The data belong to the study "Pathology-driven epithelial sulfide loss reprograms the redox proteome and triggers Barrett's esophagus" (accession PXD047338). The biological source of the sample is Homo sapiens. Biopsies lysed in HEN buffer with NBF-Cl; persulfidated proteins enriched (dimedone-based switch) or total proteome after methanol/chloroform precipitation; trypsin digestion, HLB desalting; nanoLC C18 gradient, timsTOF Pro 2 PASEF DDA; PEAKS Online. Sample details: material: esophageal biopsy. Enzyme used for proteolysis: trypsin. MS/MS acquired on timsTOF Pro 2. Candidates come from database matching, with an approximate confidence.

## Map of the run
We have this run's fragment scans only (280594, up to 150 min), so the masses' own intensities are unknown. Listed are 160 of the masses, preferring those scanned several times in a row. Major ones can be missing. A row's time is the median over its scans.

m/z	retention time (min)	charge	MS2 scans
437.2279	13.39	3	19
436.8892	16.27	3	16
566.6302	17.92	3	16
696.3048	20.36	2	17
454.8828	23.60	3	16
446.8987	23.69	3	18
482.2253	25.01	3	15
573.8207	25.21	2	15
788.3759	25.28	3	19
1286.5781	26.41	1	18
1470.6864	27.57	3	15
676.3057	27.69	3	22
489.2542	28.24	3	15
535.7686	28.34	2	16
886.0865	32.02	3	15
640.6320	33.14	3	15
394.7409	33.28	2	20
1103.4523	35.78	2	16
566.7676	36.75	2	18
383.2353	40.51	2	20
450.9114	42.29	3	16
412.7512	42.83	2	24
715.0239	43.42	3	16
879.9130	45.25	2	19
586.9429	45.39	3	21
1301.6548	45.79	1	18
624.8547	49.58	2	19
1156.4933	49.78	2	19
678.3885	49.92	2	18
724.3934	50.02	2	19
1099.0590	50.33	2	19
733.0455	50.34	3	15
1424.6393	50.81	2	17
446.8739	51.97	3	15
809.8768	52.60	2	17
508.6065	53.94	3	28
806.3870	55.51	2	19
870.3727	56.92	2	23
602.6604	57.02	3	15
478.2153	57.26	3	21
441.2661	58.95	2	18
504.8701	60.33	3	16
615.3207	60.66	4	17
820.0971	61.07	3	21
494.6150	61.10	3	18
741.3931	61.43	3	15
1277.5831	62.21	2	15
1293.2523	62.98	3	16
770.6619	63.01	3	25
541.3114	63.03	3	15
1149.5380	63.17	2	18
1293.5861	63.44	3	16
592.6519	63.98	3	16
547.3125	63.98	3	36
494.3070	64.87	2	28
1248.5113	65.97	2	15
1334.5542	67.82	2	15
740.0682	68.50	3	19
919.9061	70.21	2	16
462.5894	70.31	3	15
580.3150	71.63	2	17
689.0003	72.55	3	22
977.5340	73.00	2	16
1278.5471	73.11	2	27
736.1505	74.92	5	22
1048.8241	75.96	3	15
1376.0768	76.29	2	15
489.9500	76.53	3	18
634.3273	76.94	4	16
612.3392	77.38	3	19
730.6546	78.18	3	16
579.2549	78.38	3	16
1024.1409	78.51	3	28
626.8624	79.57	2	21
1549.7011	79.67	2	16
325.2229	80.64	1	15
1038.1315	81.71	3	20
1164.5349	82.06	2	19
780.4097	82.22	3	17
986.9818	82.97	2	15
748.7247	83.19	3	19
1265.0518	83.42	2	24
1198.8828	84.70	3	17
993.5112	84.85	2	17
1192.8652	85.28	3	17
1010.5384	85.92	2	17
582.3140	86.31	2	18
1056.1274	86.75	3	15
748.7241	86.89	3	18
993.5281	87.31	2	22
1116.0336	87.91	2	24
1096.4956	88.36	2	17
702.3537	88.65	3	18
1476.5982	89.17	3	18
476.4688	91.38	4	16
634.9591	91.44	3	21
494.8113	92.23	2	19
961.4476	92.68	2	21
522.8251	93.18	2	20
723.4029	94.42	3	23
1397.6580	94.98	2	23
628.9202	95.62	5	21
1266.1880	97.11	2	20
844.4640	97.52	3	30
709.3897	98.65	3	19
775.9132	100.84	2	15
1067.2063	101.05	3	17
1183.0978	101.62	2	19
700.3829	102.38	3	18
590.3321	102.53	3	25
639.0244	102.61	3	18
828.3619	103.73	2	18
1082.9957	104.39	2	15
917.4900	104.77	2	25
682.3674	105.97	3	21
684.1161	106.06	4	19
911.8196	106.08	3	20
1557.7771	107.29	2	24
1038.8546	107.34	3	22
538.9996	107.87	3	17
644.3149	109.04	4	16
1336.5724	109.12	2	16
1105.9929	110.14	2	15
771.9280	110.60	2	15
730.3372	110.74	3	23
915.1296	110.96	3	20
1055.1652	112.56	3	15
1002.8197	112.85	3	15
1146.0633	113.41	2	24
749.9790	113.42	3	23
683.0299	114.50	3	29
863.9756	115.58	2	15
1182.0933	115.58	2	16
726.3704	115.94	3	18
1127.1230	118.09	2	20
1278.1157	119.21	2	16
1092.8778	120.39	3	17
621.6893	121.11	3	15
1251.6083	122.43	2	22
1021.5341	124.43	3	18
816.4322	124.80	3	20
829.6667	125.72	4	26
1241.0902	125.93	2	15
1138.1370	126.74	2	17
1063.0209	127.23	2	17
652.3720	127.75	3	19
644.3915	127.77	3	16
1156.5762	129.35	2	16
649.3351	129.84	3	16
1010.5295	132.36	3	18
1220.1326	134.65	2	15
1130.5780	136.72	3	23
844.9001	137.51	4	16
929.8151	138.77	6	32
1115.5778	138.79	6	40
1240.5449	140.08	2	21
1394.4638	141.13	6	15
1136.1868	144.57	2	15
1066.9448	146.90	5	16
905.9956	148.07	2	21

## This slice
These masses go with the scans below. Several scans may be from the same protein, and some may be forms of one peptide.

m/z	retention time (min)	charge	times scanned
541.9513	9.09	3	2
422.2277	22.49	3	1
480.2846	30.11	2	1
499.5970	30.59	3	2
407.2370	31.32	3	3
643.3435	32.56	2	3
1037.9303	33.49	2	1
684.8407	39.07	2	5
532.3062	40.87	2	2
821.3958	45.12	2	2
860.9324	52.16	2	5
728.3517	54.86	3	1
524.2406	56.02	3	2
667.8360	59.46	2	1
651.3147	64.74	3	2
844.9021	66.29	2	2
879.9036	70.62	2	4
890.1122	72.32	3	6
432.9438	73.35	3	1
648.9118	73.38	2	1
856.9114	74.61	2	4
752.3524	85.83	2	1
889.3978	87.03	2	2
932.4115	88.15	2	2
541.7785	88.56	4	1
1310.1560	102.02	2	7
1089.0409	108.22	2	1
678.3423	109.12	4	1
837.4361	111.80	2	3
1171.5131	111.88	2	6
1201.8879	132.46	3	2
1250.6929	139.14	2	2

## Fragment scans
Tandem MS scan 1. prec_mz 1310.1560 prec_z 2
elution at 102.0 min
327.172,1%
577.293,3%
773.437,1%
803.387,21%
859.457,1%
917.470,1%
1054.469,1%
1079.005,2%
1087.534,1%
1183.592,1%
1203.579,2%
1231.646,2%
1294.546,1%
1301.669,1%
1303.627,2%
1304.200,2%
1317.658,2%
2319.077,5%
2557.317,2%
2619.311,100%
Putative IDs:
1) SFVLPVESTQDVSSQVIPESSEVR (prob. 60%)
Peak labels: y5 577.293, y7 803.387, y12 1317.658, b8 859.457, b11 1203.579, parent 2619.311

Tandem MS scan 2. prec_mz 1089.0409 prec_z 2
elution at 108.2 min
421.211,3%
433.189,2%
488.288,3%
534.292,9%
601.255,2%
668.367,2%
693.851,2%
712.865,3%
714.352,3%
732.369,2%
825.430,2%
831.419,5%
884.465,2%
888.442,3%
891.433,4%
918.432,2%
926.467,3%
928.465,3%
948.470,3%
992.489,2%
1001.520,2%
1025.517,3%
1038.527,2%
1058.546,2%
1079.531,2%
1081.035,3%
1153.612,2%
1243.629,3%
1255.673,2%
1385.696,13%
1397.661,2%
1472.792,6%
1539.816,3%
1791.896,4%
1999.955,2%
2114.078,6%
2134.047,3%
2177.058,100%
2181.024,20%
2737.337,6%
Putative IDs: unassigned

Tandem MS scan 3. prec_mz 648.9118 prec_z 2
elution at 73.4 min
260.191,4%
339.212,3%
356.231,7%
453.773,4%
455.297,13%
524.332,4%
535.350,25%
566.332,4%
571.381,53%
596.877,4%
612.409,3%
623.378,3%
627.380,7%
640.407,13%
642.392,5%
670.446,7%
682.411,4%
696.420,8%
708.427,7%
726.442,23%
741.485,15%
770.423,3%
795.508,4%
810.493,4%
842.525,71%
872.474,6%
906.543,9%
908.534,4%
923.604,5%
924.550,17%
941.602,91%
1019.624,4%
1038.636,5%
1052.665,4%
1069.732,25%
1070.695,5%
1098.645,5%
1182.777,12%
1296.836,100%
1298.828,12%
Putative IDs:
1) NLKVTAVPTLLK (prob. 99%)
Peak labels: y5 571.381, y6 670.446, y7 741.485, y8 842.525, y9 941.602, y10^2+ 535.350, y11 1182.777, b3 356.231, b4 455.297, b6 627.380, b7 726.442, b9 924.550, y10-17 1052.665, b9-18 906.543, b9-18^2+ 453.773, b10-18 1019.624, parent-17^2+ 640.407

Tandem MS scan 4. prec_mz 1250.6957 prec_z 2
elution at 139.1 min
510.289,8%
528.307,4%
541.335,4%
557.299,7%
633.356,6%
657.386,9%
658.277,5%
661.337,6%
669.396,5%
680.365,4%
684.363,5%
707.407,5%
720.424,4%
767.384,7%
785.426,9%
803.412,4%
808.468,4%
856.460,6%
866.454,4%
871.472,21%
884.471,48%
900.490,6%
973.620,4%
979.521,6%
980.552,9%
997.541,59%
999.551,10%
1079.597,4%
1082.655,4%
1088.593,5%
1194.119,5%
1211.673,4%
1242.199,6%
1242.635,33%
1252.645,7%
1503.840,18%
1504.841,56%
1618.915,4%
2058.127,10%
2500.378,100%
Putative IDs:
1) DLVTVEQVLPPVEPIPLGELSQK (prob. 60%)
Peak labels: y8 871.472, y14 1503.840, b5 528.307, b8 884.471, b9 997.541, b5-18 510.289, b7-18 767.384, b8-18 866.454, parent-17^2+ 1242.199, parent 2500.378, int PPVEPI 633.356

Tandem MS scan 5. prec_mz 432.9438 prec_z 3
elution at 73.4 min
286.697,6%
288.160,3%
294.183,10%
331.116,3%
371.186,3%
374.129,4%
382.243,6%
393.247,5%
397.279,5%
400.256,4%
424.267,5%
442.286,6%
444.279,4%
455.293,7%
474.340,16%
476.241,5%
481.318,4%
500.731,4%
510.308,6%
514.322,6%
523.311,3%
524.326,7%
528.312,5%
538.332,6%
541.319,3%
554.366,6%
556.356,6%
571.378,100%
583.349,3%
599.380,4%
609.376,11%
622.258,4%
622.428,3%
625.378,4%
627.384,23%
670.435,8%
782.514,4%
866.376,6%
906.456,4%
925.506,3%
Same neutral mass as scan 3, in a different charge state and at about the same time. Shared peaks include scan 3's b4, b6 and y5.
Putative IDs:
1) NLKVTAVPTLLK (prob. 90%)
Peak labels: y5 571.378, b4 455.293, b5 556.356, b6 627.384, b5-18 538.332, b6-18 609.376, b10-18^2+ 510.308, int KVTA 400.256

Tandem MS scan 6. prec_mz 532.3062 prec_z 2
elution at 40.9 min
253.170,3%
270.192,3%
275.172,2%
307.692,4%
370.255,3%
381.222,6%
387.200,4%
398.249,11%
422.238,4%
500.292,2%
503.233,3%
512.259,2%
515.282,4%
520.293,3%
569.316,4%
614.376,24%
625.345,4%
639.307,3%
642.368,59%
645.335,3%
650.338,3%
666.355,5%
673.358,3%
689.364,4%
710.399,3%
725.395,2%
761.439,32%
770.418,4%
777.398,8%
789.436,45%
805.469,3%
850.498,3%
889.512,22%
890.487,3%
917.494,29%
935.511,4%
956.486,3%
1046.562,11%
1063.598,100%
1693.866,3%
Putative IDs:
1) LRQPFFQK (prob. 99%)
Peak labels: y2 275.172, y3 422.238, y5 666.355, b2 270.192, b3 398.249, b5 642.368, b6 789.436, b7 917.494, b3-17 381.222, b5-17 625.345, a3 370.255, a5 614.376, a6 761.439, parent 1063.598

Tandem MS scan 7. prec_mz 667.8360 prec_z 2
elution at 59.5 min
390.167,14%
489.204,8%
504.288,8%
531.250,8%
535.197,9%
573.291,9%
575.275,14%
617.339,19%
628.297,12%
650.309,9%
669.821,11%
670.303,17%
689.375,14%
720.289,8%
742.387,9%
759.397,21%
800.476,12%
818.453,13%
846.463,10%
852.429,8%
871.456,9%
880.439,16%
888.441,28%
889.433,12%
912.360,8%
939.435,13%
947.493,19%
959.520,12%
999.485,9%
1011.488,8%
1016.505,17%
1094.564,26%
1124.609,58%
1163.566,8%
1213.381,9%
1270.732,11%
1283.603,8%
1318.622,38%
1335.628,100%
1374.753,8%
Putative IDs:
1) KLM(+15.99)GEEALAGGDK (prob. 45%)
Peak labels: y9 889.433, b5 575.275, b8 888.441, b10 1016.505, y8-18 742.387, b10-17 999.485

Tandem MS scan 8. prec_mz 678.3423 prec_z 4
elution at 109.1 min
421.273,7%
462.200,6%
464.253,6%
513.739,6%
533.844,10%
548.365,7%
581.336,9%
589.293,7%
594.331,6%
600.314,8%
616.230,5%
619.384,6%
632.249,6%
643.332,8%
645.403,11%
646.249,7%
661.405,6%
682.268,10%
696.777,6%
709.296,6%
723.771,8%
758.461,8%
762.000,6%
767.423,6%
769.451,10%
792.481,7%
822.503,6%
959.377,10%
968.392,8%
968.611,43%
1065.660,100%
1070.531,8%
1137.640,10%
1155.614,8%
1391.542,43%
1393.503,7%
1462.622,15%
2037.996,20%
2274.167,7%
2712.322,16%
Putative IDs: none found

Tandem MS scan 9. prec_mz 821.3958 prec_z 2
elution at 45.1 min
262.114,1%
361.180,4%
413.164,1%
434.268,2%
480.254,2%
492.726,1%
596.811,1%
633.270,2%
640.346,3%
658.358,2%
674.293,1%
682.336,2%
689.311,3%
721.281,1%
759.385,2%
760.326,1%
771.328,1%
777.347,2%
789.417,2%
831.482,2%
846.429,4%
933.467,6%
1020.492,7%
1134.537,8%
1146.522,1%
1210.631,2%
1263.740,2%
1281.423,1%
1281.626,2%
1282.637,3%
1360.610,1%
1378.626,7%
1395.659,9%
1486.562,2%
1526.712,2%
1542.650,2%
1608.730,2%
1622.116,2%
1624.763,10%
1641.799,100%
Putative IDs:
1) VFNFNSSSTSHSSLK (prob. 99%)
Peak labels: y4 434.268, y6 658.358, y7 759.385, y8 846.429, y9 933.467, y10 1020.492, y11 1134.537, y12 1281.626, y13 1395.659, b3 361.180, y6-18 640.346, y13-17 1378.626, y13-18^2+ 689.311, parent 1641.799, y12 13C 1282.637

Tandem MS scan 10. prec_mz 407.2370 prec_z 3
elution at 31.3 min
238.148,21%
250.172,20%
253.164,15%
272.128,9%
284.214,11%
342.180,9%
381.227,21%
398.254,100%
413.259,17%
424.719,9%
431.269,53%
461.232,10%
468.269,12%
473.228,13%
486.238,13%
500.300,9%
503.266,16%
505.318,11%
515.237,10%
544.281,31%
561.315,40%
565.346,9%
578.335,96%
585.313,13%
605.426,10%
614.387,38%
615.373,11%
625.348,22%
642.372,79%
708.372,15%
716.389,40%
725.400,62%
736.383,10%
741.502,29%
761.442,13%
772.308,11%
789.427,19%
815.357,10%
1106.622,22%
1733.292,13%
Relative to scan 6, this peptide measures about 156.09 Da heavier. Shared peaks include scan 6's b3, b5 and b6. Moved by the same mass: scan 6's y2 to 431.269 (y3 here), y3 to 578.335 (y4 here).
Putative IDs:
1) LRQPFFQKR (prob. 99%)
Peak labels: y3 431.269, y4 578.335, y5 725.400, y8 1106.622, b3 398.254, b5 642.372, b6 789.427, y3-18 413.259, y4-17 561.315, y5-17 708.372, b2-17 253.164, b3-17 381.227, b5-17 625.348, a6 761.442

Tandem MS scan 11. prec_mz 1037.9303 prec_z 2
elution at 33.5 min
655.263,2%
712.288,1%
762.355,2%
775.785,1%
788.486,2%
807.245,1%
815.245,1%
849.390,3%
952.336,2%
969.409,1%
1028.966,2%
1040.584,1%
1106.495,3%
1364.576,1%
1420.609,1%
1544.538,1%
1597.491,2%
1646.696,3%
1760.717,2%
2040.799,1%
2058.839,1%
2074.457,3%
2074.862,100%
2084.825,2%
Putative IDs:
1) EAGGNPEGQEEGASGGESAWR (prob. 90%)
Peak labels: y7 762.355, y8 849.390, y11 1106.495, y14 1420.609, y16 1646.696, y17 1760.717, b7 655.263, b8 712.288, b10 969.409, parent 2074.862

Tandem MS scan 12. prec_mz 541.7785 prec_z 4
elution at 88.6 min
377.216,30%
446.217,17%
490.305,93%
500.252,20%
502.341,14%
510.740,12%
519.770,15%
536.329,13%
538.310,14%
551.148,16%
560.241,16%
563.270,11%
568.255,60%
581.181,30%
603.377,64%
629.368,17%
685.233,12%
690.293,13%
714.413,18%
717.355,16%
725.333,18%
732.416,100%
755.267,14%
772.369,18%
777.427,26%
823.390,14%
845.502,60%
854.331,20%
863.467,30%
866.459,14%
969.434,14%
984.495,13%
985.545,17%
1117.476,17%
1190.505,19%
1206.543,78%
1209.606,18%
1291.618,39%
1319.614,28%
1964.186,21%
Putative IDs:
1) KSM(+15.99)KGAGTNEDALIEILTTR (prob. 90%)
Peak labels: y3 377.216, y4 490.305, y5 603.377, y6 732.416, y7 845.502, b9^2+ 446.217, b10^2+ 510.740, b11^2+ 568.255, b12 1206.543, b13 1319.614, y6-18 714.413, b11-18 1117.476, b15-18^2+ 772.369, a13 1291.618

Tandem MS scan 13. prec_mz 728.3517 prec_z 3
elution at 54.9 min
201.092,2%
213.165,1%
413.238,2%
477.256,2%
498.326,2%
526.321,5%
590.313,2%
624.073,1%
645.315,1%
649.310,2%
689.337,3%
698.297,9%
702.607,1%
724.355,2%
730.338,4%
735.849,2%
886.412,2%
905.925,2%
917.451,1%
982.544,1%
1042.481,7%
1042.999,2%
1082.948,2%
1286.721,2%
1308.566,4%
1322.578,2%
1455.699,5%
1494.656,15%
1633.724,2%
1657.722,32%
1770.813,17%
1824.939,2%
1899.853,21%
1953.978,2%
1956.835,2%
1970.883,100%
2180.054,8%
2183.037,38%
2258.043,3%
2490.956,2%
Putative IDs:
1) VLAELYVSDREGSDATGDGTK (prob. 90%)
Peak labels: y7 649.310, y13 1308.566, y14^2+ 698.297, y15 1494.656, y16 1657.722, y17 1770.813, y18 1899.853, y19 1970.883, y20^2+ 1042.481, b4 413.238, b5 526.321, a5 498.326, parent 2183.037

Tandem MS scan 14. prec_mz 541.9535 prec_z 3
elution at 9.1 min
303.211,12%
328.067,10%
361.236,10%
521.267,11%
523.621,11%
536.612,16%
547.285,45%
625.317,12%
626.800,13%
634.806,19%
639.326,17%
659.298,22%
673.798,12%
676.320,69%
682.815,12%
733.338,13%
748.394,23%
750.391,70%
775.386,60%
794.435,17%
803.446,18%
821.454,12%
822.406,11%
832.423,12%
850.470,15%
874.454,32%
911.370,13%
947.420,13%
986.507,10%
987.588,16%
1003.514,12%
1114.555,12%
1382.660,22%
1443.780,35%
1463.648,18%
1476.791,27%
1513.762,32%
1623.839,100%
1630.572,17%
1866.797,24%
Putative IDs:
1) KLNHQEVVEEDKR (prob. 99%)
Peak labels: y2 303.211, y4 547.285, y5 676.320, y6 775.386, y7 874.454, y8 1003.514, y10^2+ 634.806, y11 1382.660, b6 750.391, y5-17 659.298, y9-17 1114.555, y11-18^2+ 682.815, b7-17 832.423, parent 1623.839

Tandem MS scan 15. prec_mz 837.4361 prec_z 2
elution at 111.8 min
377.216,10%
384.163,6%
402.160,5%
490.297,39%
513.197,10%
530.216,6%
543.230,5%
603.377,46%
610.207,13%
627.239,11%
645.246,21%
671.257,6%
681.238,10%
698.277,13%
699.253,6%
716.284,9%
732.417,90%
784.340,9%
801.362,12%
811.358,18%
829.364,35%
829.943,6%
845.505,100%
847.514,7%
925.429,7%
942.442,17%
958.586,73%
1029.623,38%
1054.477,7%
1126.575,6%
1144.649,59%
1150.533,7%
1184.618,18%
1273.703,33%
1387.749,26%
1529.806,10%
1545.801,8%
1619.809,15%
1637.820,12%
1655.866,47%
Against scan 12, the neutral mass is about 490.23 Da lighter. Shared peaks include scan 12's y3, y4, y5, y6 and y7.
Putative IDs:
1) GAGTNEDALIEILTTR (prob. 99%)
Peak labels: y3 377.216, y4 490.297, y5 603.377, y6 732.417, y7 845.505, y8 958.586, y9 1029.623, y10 1144.649, y11 1273.703, y12 1387.749, y14 1545.801, b6 530.216, b7 645.246, b8 716.284, b9 829.364, b10 942.442, b6-17 513.197, b7-18 627.239, b8-18 698.277, b8-17 699.253, b9-18 811.358, b10-17 925.429, b11-17 1054.477, int GTNE 402.160

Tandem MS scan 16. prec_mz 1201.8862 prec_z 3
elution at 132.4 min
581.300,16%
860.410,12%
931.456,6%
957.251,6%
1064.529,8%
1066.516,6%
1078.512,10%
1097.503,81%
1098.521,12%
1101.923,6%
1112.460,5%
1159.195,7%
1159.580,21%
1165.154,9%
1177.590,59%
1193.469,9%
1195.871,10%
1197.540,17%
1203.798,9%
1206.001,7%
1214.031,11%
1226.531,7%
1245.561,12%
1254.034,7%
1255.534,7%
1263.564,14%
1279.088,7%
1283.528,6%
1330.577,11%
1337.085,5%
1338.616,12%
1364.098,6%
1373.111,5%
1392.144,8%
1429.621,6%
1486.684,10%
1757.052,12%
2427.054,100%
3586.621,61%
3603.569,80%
Putative IDs:
1) FSGTNVETDFVEVPSQM(+15.99)LENWVW(+31.99)DVDSLRR (prob. 30%)
Peak labels: y8 1078.512, y9 1177.590, y13^2+ 860.410, b11 1197.540, b21 2427.054, y9-18 1159.580, parent-18^3+ 1195.871

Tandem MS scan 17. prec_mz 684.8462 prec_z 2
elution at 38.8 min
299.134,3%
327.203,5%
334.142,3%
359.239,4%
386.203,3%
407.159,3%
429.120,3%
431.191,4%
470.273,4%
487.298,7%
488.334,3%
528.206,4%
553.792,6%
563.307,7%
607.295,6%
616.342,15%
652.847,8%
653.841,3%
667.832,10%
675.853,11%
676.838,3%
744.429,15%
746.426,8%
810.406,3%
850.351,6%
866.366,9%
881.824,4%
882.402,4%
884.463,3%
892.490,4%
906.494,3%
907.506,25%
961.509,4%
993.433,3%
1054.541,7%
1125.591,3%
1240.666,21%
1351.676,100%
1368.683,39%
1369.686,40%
Putative IDs:
1) QDAFYKEQLAR (prob. 99%)
Peak labels: y3 359.239, y4 487.298, y5 616.342, y6 744.429, y7 907.506, y9 1125.591, y9^2+ 563.307, b7 882.402, y4-17 470.273, b8-17 993.433, parent-18^2+ 675.853, parent 1368.683, int DAF 334.142, int KEQ 386.203, parent 13C 1369.686

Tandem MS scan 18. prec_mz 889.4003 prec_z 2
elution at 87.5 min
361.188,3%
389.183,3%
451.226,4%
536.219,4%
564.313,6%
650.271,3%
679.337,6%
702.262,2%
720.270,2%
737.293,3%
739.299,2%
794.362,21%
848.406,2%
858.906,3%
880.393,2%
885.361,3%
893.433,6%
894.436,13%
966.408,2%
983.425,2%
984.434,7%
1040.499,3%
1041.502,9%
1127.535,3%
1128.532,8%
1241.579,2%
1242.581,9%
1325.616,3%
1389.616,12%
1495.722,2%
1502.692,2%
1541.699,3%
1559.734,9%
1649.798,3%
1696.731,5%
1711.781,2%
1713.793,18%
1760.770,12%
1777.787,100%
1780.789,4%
Putative IDs:
1) FDIEM(+15.99)SM(+15.99)RGDIFER (prob. 90%)
Peak labels: y3 451.226, y4 564.313, y5 679.337, b6 739.299, parent-18^2+ 880.393, parent 1777.787

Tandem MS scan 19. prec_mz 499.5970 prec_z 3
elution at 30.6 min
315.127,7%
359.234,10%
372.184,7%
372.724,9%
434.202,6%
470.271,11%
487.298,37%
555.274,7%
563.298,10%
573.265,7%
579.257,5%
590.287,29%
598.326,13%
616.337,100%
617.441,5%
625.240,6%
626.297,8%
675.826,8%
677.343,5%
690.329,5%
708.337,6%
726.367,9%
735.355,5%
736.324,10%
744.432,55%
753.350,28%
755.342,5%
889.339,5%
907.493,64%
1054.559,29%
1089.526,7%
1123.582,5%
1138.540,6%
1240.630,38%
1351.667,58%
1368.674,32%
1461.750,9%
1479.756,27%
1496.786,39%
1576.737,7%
Relative to scan 17, this peptide measures about 128.09 Da heavier. The peaks in common include that scan's y3, y4, y5, y6, y7 and y9^2+.
Putative IDs:
1) KQDAFYKEQLAR (prob. 99%)
Peak labels: y3 359.234, y4 487.298, y5 616.337, y6 744.432, y6^2+ 372.724, y7 907.493, y8 1054.559, y9^2+ 563.298, y10 1240.630, y11 1368.674, b3 372.184, b5 590.287, b6 753.350, b9 1138.540, y4-17 470.271, y5-18 598.326, y11-17 1351.667, y11-18^2+ 675.826, b5-17 573.265, b6-17 736.324, int QDA 315.127

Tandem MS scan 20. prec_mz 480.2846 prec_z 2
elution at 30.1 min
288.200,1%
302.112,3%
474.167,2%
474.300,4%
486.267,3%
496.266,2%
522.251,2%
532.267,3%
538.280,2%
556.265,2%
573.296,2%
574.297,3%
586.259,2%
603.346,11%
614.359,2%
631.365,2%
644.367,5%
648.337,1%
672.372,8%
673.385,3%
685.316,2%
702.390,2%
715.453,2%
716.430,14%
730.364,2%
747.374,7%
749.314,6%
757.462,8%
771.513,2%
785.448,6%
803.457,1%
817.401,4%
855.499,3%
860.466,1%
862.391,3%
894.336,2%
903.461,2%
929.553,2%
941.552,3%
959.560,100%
Putative IDs:
1) SRIESVLR (prob. 99%)
Peak labels: y2 288.200, y4 474.300, y5 603.346, y6 716.430, b4 486.267, b5 573.296, b6 672.372, b7 785.448, y7-17 855.499, b5-17 556.265, a6 644.367, parent 959.560

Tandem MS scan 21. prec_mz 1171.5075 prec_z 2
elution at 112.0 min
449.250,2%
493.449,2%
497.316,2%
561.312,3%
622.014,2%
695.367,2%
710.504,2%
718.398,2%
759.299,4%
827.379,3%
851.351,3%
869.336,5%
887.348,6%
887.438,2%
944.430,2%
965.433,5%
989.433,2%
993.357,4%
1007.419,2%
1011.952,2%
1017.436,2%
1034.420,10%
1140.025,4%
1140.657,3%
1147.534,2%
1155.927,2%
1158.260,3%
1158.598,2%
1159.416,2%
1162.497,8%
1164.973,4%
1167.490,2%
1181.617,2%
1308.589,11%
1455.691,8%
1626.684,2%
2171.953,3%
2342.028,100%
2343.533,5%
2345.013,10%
Putative IDs:
1) ATFM(+15.99)YEQFPELM(+31.99)NMLWSR (prob. 25%)
2) ATFM(+15.99)YEQFPELMNM(+31.99)LWSR (prob. 15%)
Localization is not certain.
Peak labels (first sequence): y4 561.312, y10 1308.589, y11 1455.691, y15^2+ 1011.952, b6 759.299, b7 887.348, b8 1034.420, b7-18 869.336, parent-18^2+ 1162.497, parent 2342.028

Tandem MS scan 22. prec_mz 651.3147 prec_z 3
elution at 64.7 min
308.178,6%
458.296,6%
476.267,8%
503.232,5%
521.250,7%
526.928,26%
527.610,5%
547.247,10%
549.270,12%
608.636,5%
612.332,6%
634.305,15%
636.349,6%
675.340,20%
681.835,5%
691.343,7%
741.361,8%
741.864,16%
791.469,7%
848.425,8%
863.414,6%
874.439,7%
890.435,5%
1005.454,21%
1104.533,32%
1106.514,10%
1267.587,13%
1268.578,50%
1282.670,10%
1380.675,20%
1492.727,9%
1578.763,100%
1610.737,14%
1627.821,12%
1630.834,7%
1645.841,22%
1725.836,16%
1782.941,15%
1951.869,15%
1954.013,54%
Putative IDs:
1) EPFPTIYVDSQKENER (prob. 99%)
Peak labels: y4 547.247, y5 675.340, y7 890.435, y8 1005.454, y8^2+ 503.232, y9 1104.533, y10 1267.587, y10^2+ 634.305, y11 1380.675, y12^2+ 741.361, y13 1578.763, y13^3+ 526.928, y14 1725.836, y14^2+ 863.414, b7 848.425, y11-18^2+ 681.835

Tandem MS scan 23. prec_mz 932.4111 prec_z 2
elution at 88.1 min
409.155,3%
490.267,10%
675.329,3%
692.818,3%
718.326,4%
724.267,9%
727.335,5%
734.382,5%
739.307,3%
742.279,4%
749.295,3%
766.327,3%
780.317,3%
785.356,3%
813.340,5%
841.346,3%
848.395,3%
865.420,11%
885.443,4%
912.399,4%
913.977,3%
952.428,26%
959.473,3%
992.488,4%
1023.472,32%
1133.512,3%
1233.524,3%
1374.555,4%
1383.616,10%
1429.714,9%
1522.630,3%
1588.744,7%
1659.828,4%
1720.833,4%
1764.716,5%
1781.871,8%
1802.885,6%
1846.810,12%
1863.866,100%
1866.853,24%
Putative IDs:
1) EFGFNM(+15.99)VASDM(+15.99)ISLDR (prob. 90%)
Peak labels: y4 490.267, y7 865.420, y8 952.428, y9 1023.472, y12 1383.616, b6 742.279, b7 841.346, b8 912.399, b12 1374.555, y7-17 848.395, y9-64 959.473, y14-18^2+ 785.356, b6-18 724.267, int FNM(+15.99) 409.155

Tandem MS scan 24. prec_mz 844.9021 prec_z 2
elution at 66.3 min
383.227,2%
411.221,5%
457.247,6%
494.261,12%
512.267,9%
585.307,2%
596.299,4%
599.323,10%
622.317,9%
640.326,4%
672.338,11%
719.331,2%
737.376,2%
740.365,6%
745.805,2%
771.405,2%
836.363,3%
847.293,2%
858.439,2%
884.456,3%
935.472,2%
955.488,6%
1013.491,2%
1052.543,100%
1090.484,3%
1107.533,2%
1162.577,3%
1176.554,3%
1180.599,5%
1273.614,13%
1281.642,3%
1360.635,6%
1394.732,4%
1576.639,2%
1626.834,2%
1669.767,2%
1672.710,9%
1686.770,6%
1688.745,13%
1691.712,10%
Putative IDs:
1) AAWSPYEDAVPAANAR (prob. 90%)
Peak labels: y6 599.323, y9 884.456, y10 1013.491, y11 1176.554, y12 1273.614, y13 1360.635, b10 1090.484

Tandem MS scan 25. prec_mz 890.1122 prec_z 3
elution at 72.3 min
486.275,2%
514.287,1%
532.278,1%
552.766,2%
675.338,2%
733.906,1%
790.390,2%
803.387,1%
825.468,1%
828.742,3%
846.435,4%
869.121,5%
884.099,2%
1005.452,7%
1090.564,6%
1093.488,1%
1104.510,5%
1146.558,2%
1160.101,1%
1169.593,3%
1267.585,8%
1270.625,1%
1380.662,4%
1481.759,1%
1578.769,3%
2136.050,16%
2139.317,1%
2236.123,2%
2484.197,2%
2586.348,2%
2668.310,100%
Compared with scan 22, the neutral mass is about 716.39 Da heavier. Shared peaks include scan 22's y5, y8, y9, y10, y11 and y13.
Putative IDs:
1) ALM(+15.99)TVGKEPFPTIYVDSQKENER (prob. 99%)
Peak labels: y5 675.338, y8 1005.452, y9 1104.510, y9^2+ 552.766, y10 1267.585, y11 1380.662, y13 1578.769, y19 2236.123, y21 2484.197, y21^3+ 828.742, b5 532.278, b8 846.435, b10 1090.564, b11-18 1169.593, parent-18^3+ 884.099, parent 2668.310

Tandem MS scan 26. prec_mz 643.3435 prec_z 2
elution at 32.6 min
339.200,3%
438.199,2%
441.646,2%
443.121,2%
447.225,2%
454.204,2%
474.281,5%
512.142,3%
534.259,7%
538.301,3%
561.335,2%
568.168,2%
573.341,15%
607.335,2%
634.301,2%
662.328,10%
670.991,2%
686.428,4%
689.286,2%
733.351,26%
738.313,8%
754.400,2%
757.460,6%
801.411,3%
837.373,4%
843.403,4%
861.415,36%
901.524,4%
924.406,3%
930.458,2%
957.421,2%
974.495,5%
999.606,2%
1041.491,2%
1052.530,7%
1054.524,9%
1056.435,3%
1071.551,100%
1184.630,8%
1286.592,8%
Putative IDs:
1) TLPIQAQSQGSR (prob. 99%)
Peak labels: y4 447.225, y5 534.259, y6 662.328, y7 733.351, y8 861.415, y9 974.495, y10 1071.551, y11 1184.630, y8-18 843.403, y10-17 1054.524, b6-17 607.335, int PIQ 339.200

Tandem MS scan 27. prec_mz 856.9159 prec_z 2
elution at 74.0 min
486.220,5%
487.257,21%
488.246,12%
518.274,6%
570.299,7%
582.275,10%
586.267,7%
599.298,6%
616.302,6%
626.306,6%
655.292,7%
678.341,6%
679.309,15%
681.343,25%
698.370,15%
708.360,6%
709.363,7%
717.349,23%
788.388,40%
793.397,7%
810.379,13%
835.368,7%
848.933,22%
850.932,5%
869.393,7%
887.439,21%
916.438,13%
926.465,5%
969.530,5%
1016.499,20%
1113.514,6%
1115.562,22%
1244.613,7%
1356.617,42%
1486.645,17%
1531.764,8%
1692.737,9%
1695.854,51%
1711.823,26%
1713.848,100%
Putative IDs: unknown
Several fragments fit a peptide of similar m/z: QLLDEVEVATEPAGSR, charge 2, m/z 857.43; its peaks: y6 616.302, b6 698.370, y7 717.349, y8 788.388, y10 1016.499, y11 1115.562, y12 1244.613

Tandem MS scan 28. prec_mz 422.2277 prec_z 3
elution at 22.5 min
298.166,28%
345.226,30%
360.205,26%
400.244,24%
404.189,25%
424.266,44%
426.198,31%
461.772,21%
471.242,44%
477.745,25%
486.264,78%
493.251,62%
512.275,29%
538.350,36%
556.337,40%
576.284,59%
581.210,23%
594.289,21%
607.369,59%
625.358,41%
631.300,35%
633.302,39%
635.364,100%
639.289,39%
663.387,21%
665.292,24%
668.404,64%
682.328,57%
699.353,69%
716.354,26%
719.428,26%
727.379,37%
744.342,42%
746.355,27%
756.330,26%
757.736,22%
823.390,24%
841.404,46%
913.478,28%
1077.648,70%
Putative IDs:
1) RGPLPNHFNGR (prob. 99%)
Peak labels: y4 493.251, y6 744.342, y7 841.404, y8^2+ 477.745, b4 424.266, b6 635.364, a6 607.369

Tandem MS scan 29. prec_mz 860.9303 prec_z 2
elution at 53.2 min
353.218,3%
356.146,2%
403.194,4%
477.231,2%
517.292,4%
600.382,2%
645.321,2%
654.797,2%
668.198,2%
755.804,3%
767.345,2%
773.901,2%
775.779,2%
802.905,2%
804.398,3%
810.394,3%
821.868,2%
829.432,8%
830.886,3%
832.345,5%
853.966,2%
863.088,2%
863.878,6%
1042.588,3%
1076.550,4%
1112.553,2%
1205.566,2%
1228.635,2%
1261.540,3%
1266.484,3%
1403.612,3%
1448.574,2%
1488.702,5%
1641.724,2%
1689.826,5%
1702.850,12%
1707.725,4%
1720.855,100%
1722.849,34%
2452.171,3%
Putative IDs:
1) (-17.03)-QKYLEANM(+15.99)TQSALPK (prob. 60%)
Peak labels: y10 1076.550, y11 1205.566, b3 403.194, b5 645.321, parent 1720.855

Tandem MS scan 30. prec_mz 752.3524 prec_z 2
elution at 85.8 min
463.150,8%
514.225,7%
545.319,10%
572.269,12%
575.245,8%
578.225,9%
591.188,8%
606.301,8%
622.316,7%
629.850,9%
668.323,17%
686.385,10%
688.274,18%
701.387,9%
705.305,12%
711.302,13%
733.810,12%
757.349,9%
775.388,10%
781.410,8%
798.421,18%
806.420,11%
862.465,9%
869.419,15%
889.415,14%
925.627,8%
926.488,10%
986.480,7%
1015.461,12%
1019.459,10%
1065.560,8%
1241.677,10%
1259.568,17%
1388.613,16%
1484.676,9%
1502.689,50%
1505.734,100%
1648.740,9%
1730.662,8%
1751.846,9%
Putative IDs:
1) DAAINSLLQM(+15.99)GEEP (prob. 90%)
Peak labels: y9 1019.459, b6 572.269, b8 798.421, b9 926.488, b12 1259.568, b13 1388.613, y6-18 688.274, b7-17 668.323, b8-17 781.410

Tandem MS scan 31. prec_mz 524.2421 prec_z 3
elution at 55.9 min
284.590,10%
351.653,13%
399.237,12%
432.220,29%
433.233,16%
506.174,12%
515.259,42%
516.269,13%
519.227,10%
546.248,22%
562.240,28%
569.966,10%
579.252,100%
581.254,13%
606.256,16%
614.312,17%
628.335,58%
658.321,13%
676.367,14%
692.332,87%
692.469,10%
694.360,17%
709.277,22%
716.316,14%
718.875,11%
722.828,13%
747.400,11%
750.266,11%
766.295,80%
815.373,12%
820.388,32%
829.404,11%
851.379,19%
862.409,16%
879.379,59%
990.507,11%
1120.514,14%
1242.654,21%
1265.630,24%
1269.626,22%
Putative IDs:
1) YHFNM(+15.99)GLLM(+15.99)GEAR (prob. 99%)
Peak labels: y4 432.220, y5 579.252, y6 692.332, b4 562.240, b5 709.277, b6 766.295, b7 879.379, y5-64 515.259, y6-64 628.335, a7 851.379

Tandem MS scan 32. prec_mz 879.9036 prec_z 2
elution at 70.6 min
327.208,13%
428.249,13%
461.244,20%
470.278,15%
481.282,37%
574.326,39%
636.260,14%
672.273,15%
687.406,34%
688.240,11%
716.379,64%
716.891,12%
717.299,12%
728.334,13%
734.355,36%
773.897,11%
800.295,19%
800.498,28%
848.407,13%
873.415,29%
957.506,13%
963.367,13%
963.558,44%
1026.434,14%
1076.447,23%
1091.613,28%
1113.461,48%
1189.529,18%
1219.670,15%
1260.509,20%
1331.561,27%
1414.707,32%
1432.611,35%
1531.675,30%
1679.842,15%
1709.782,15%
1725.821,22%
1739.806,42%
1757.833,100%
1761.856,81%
Putative IDs:
1) NLVTAFSNM(+15.99)DDM(+15.99)LQK (prob. 90%)
Peak labels: y8 1026.434, y9 1113.461, y10 1260.509, y11 1331.561, y12 1432.611, y13 1531.675, b3 327.208, b4 428.249, b5-18 481.282

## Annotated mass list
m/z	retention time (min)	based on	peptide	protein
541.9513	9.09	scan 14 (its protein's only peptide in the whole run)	KLNHQEVVEEDKR	SYF2 (rests on one peptide)
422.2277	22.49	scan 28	RGPLPNHFNGR	CRYBG1
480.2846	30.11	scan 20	SRIESVLR	TMPRSS11D
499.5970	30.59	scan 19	KQDAFYKEQLAR	CHCHD3
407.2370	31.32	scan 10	LRQPFFQKR	SET (or a close relative)
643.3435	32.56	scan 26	TLPIQAQSQGSR	CRYBG1
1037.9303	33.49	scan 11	EAGGNPEGQEEGASGGESAWR	FAM83F
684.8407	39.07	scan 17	QDAFYKEQLAR	CHCHD3
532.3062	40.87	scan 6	LRQPFFQK	SET (or a close relative)
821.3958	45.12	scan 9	VFNFNSSSTSHSSLK	CRYBG1
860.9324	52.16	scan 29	(-17.03)-QKYLEANM(+15.99)TQSALPK (uncertain)	OLA1, if the peptide is right
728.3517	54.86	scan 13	VLAELYVSDREGSDATGDGTK	NARS1
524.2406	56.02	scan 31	YHFNM(+15.99)GLLM(+15.99)GEAR	QARS1
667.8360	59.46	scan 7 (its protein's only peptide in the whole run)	KLM(+15.99)GEEALAGGDK (only a guess)	SOBP, if the peptide is right (rests on one peptide)
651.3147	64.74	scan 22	EPFPTIYVDSQKENER	NARS1
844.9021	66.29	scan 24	AAWSPYEDAVPAANAR	FAM83F
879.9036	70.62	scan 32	NLVTAFSNM(+15.99)DDM(+15.99)LQK	COL15A1
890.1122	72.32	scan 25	ALM(+15.99)TVGKEPFPTIYVDSQKENER	NARS1
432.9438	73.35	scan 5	NLKVTAVPTLLK	TXNDC17
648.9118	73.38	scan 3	NLKVTAVPTLLK	TXNDC17
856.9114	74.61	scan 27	unknown	-
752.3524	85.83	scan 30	DAAINSLLQM(+15.99)GEEP	TOLLIP
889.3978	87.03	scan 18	FDIEM(+15.99)SM(+15.99)RGDIFER	NLN
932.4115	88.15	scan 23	EFGFNM(+15.99)VASDM(+15.99)ISLDR	GALNT7
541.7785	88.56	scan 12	KSM(+15.99)KGAGTNEDALIEILTTR	ANXA3
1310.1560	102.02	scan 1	SFVLPVESTQDVSSQVIPESSEVR (uncertain)	CRYBG1, if the peptide is right
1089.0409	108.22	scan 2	unknown	-
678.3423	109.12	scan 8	unknown	-
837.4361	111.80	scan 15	GAGTNEDALIEILTTR	ANXA3
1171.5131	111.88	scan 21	ATFM(+15.99)YEQFPELM(+31.99)NMLWSR (only a guess)	CLINT1, if the peptide is right
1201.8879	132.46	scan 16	FSGTNVETDFVEVPSQM(+15.99)LENWVW(+31.99)DVDSLRR (only a guess)	NLN, if the peptide is right
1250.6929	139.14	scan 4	DLVTVEQVLPPVEPIPLGELSQK (uncertain)	FAM83F, if the peptide is right

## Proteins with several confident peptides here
- Scans 6 and 10: 2 peptides of Protein SET (SET, Q01105). These scans cover residues 76-84 of its 290 residues. Each could also come from a close relative.
- Scans 9, 26 and 28: 3 peptides of Beta/gamma crystallin domain-containing protein 1 (CRYBG1, Q9Y4K1). These scans cover residues 588-598, 1037-1048 and 1311-1325 of its 2131 residues. Scan 1 may belong here too.
- Scans 11 and 24: 2 peptides of Protein FAM83F (FAM83F, Q8NEG4). These scans cover residues 69-84 and 350-370 of its 500 residues. Scan 4 may belong here too.
- Scans 12 and 15: 2 peptides of Annexin A3 (ANXA3, P12429). These scans cover residues 101-120 of its 323 residues.
- Scans 13, 22 and 25: 3 peptides of Asparagine--tRNA ligase, cytoplasmic (NARS1, O43776). These scans cover residues 2-22 and 32-54 of its 548 residues.
- Scans 17 and 19: 2 peptides of MICOS complex subunit MIC19 (CHCHD3, Q9NX63). These scans cover residues 136-147 of its 227 residues.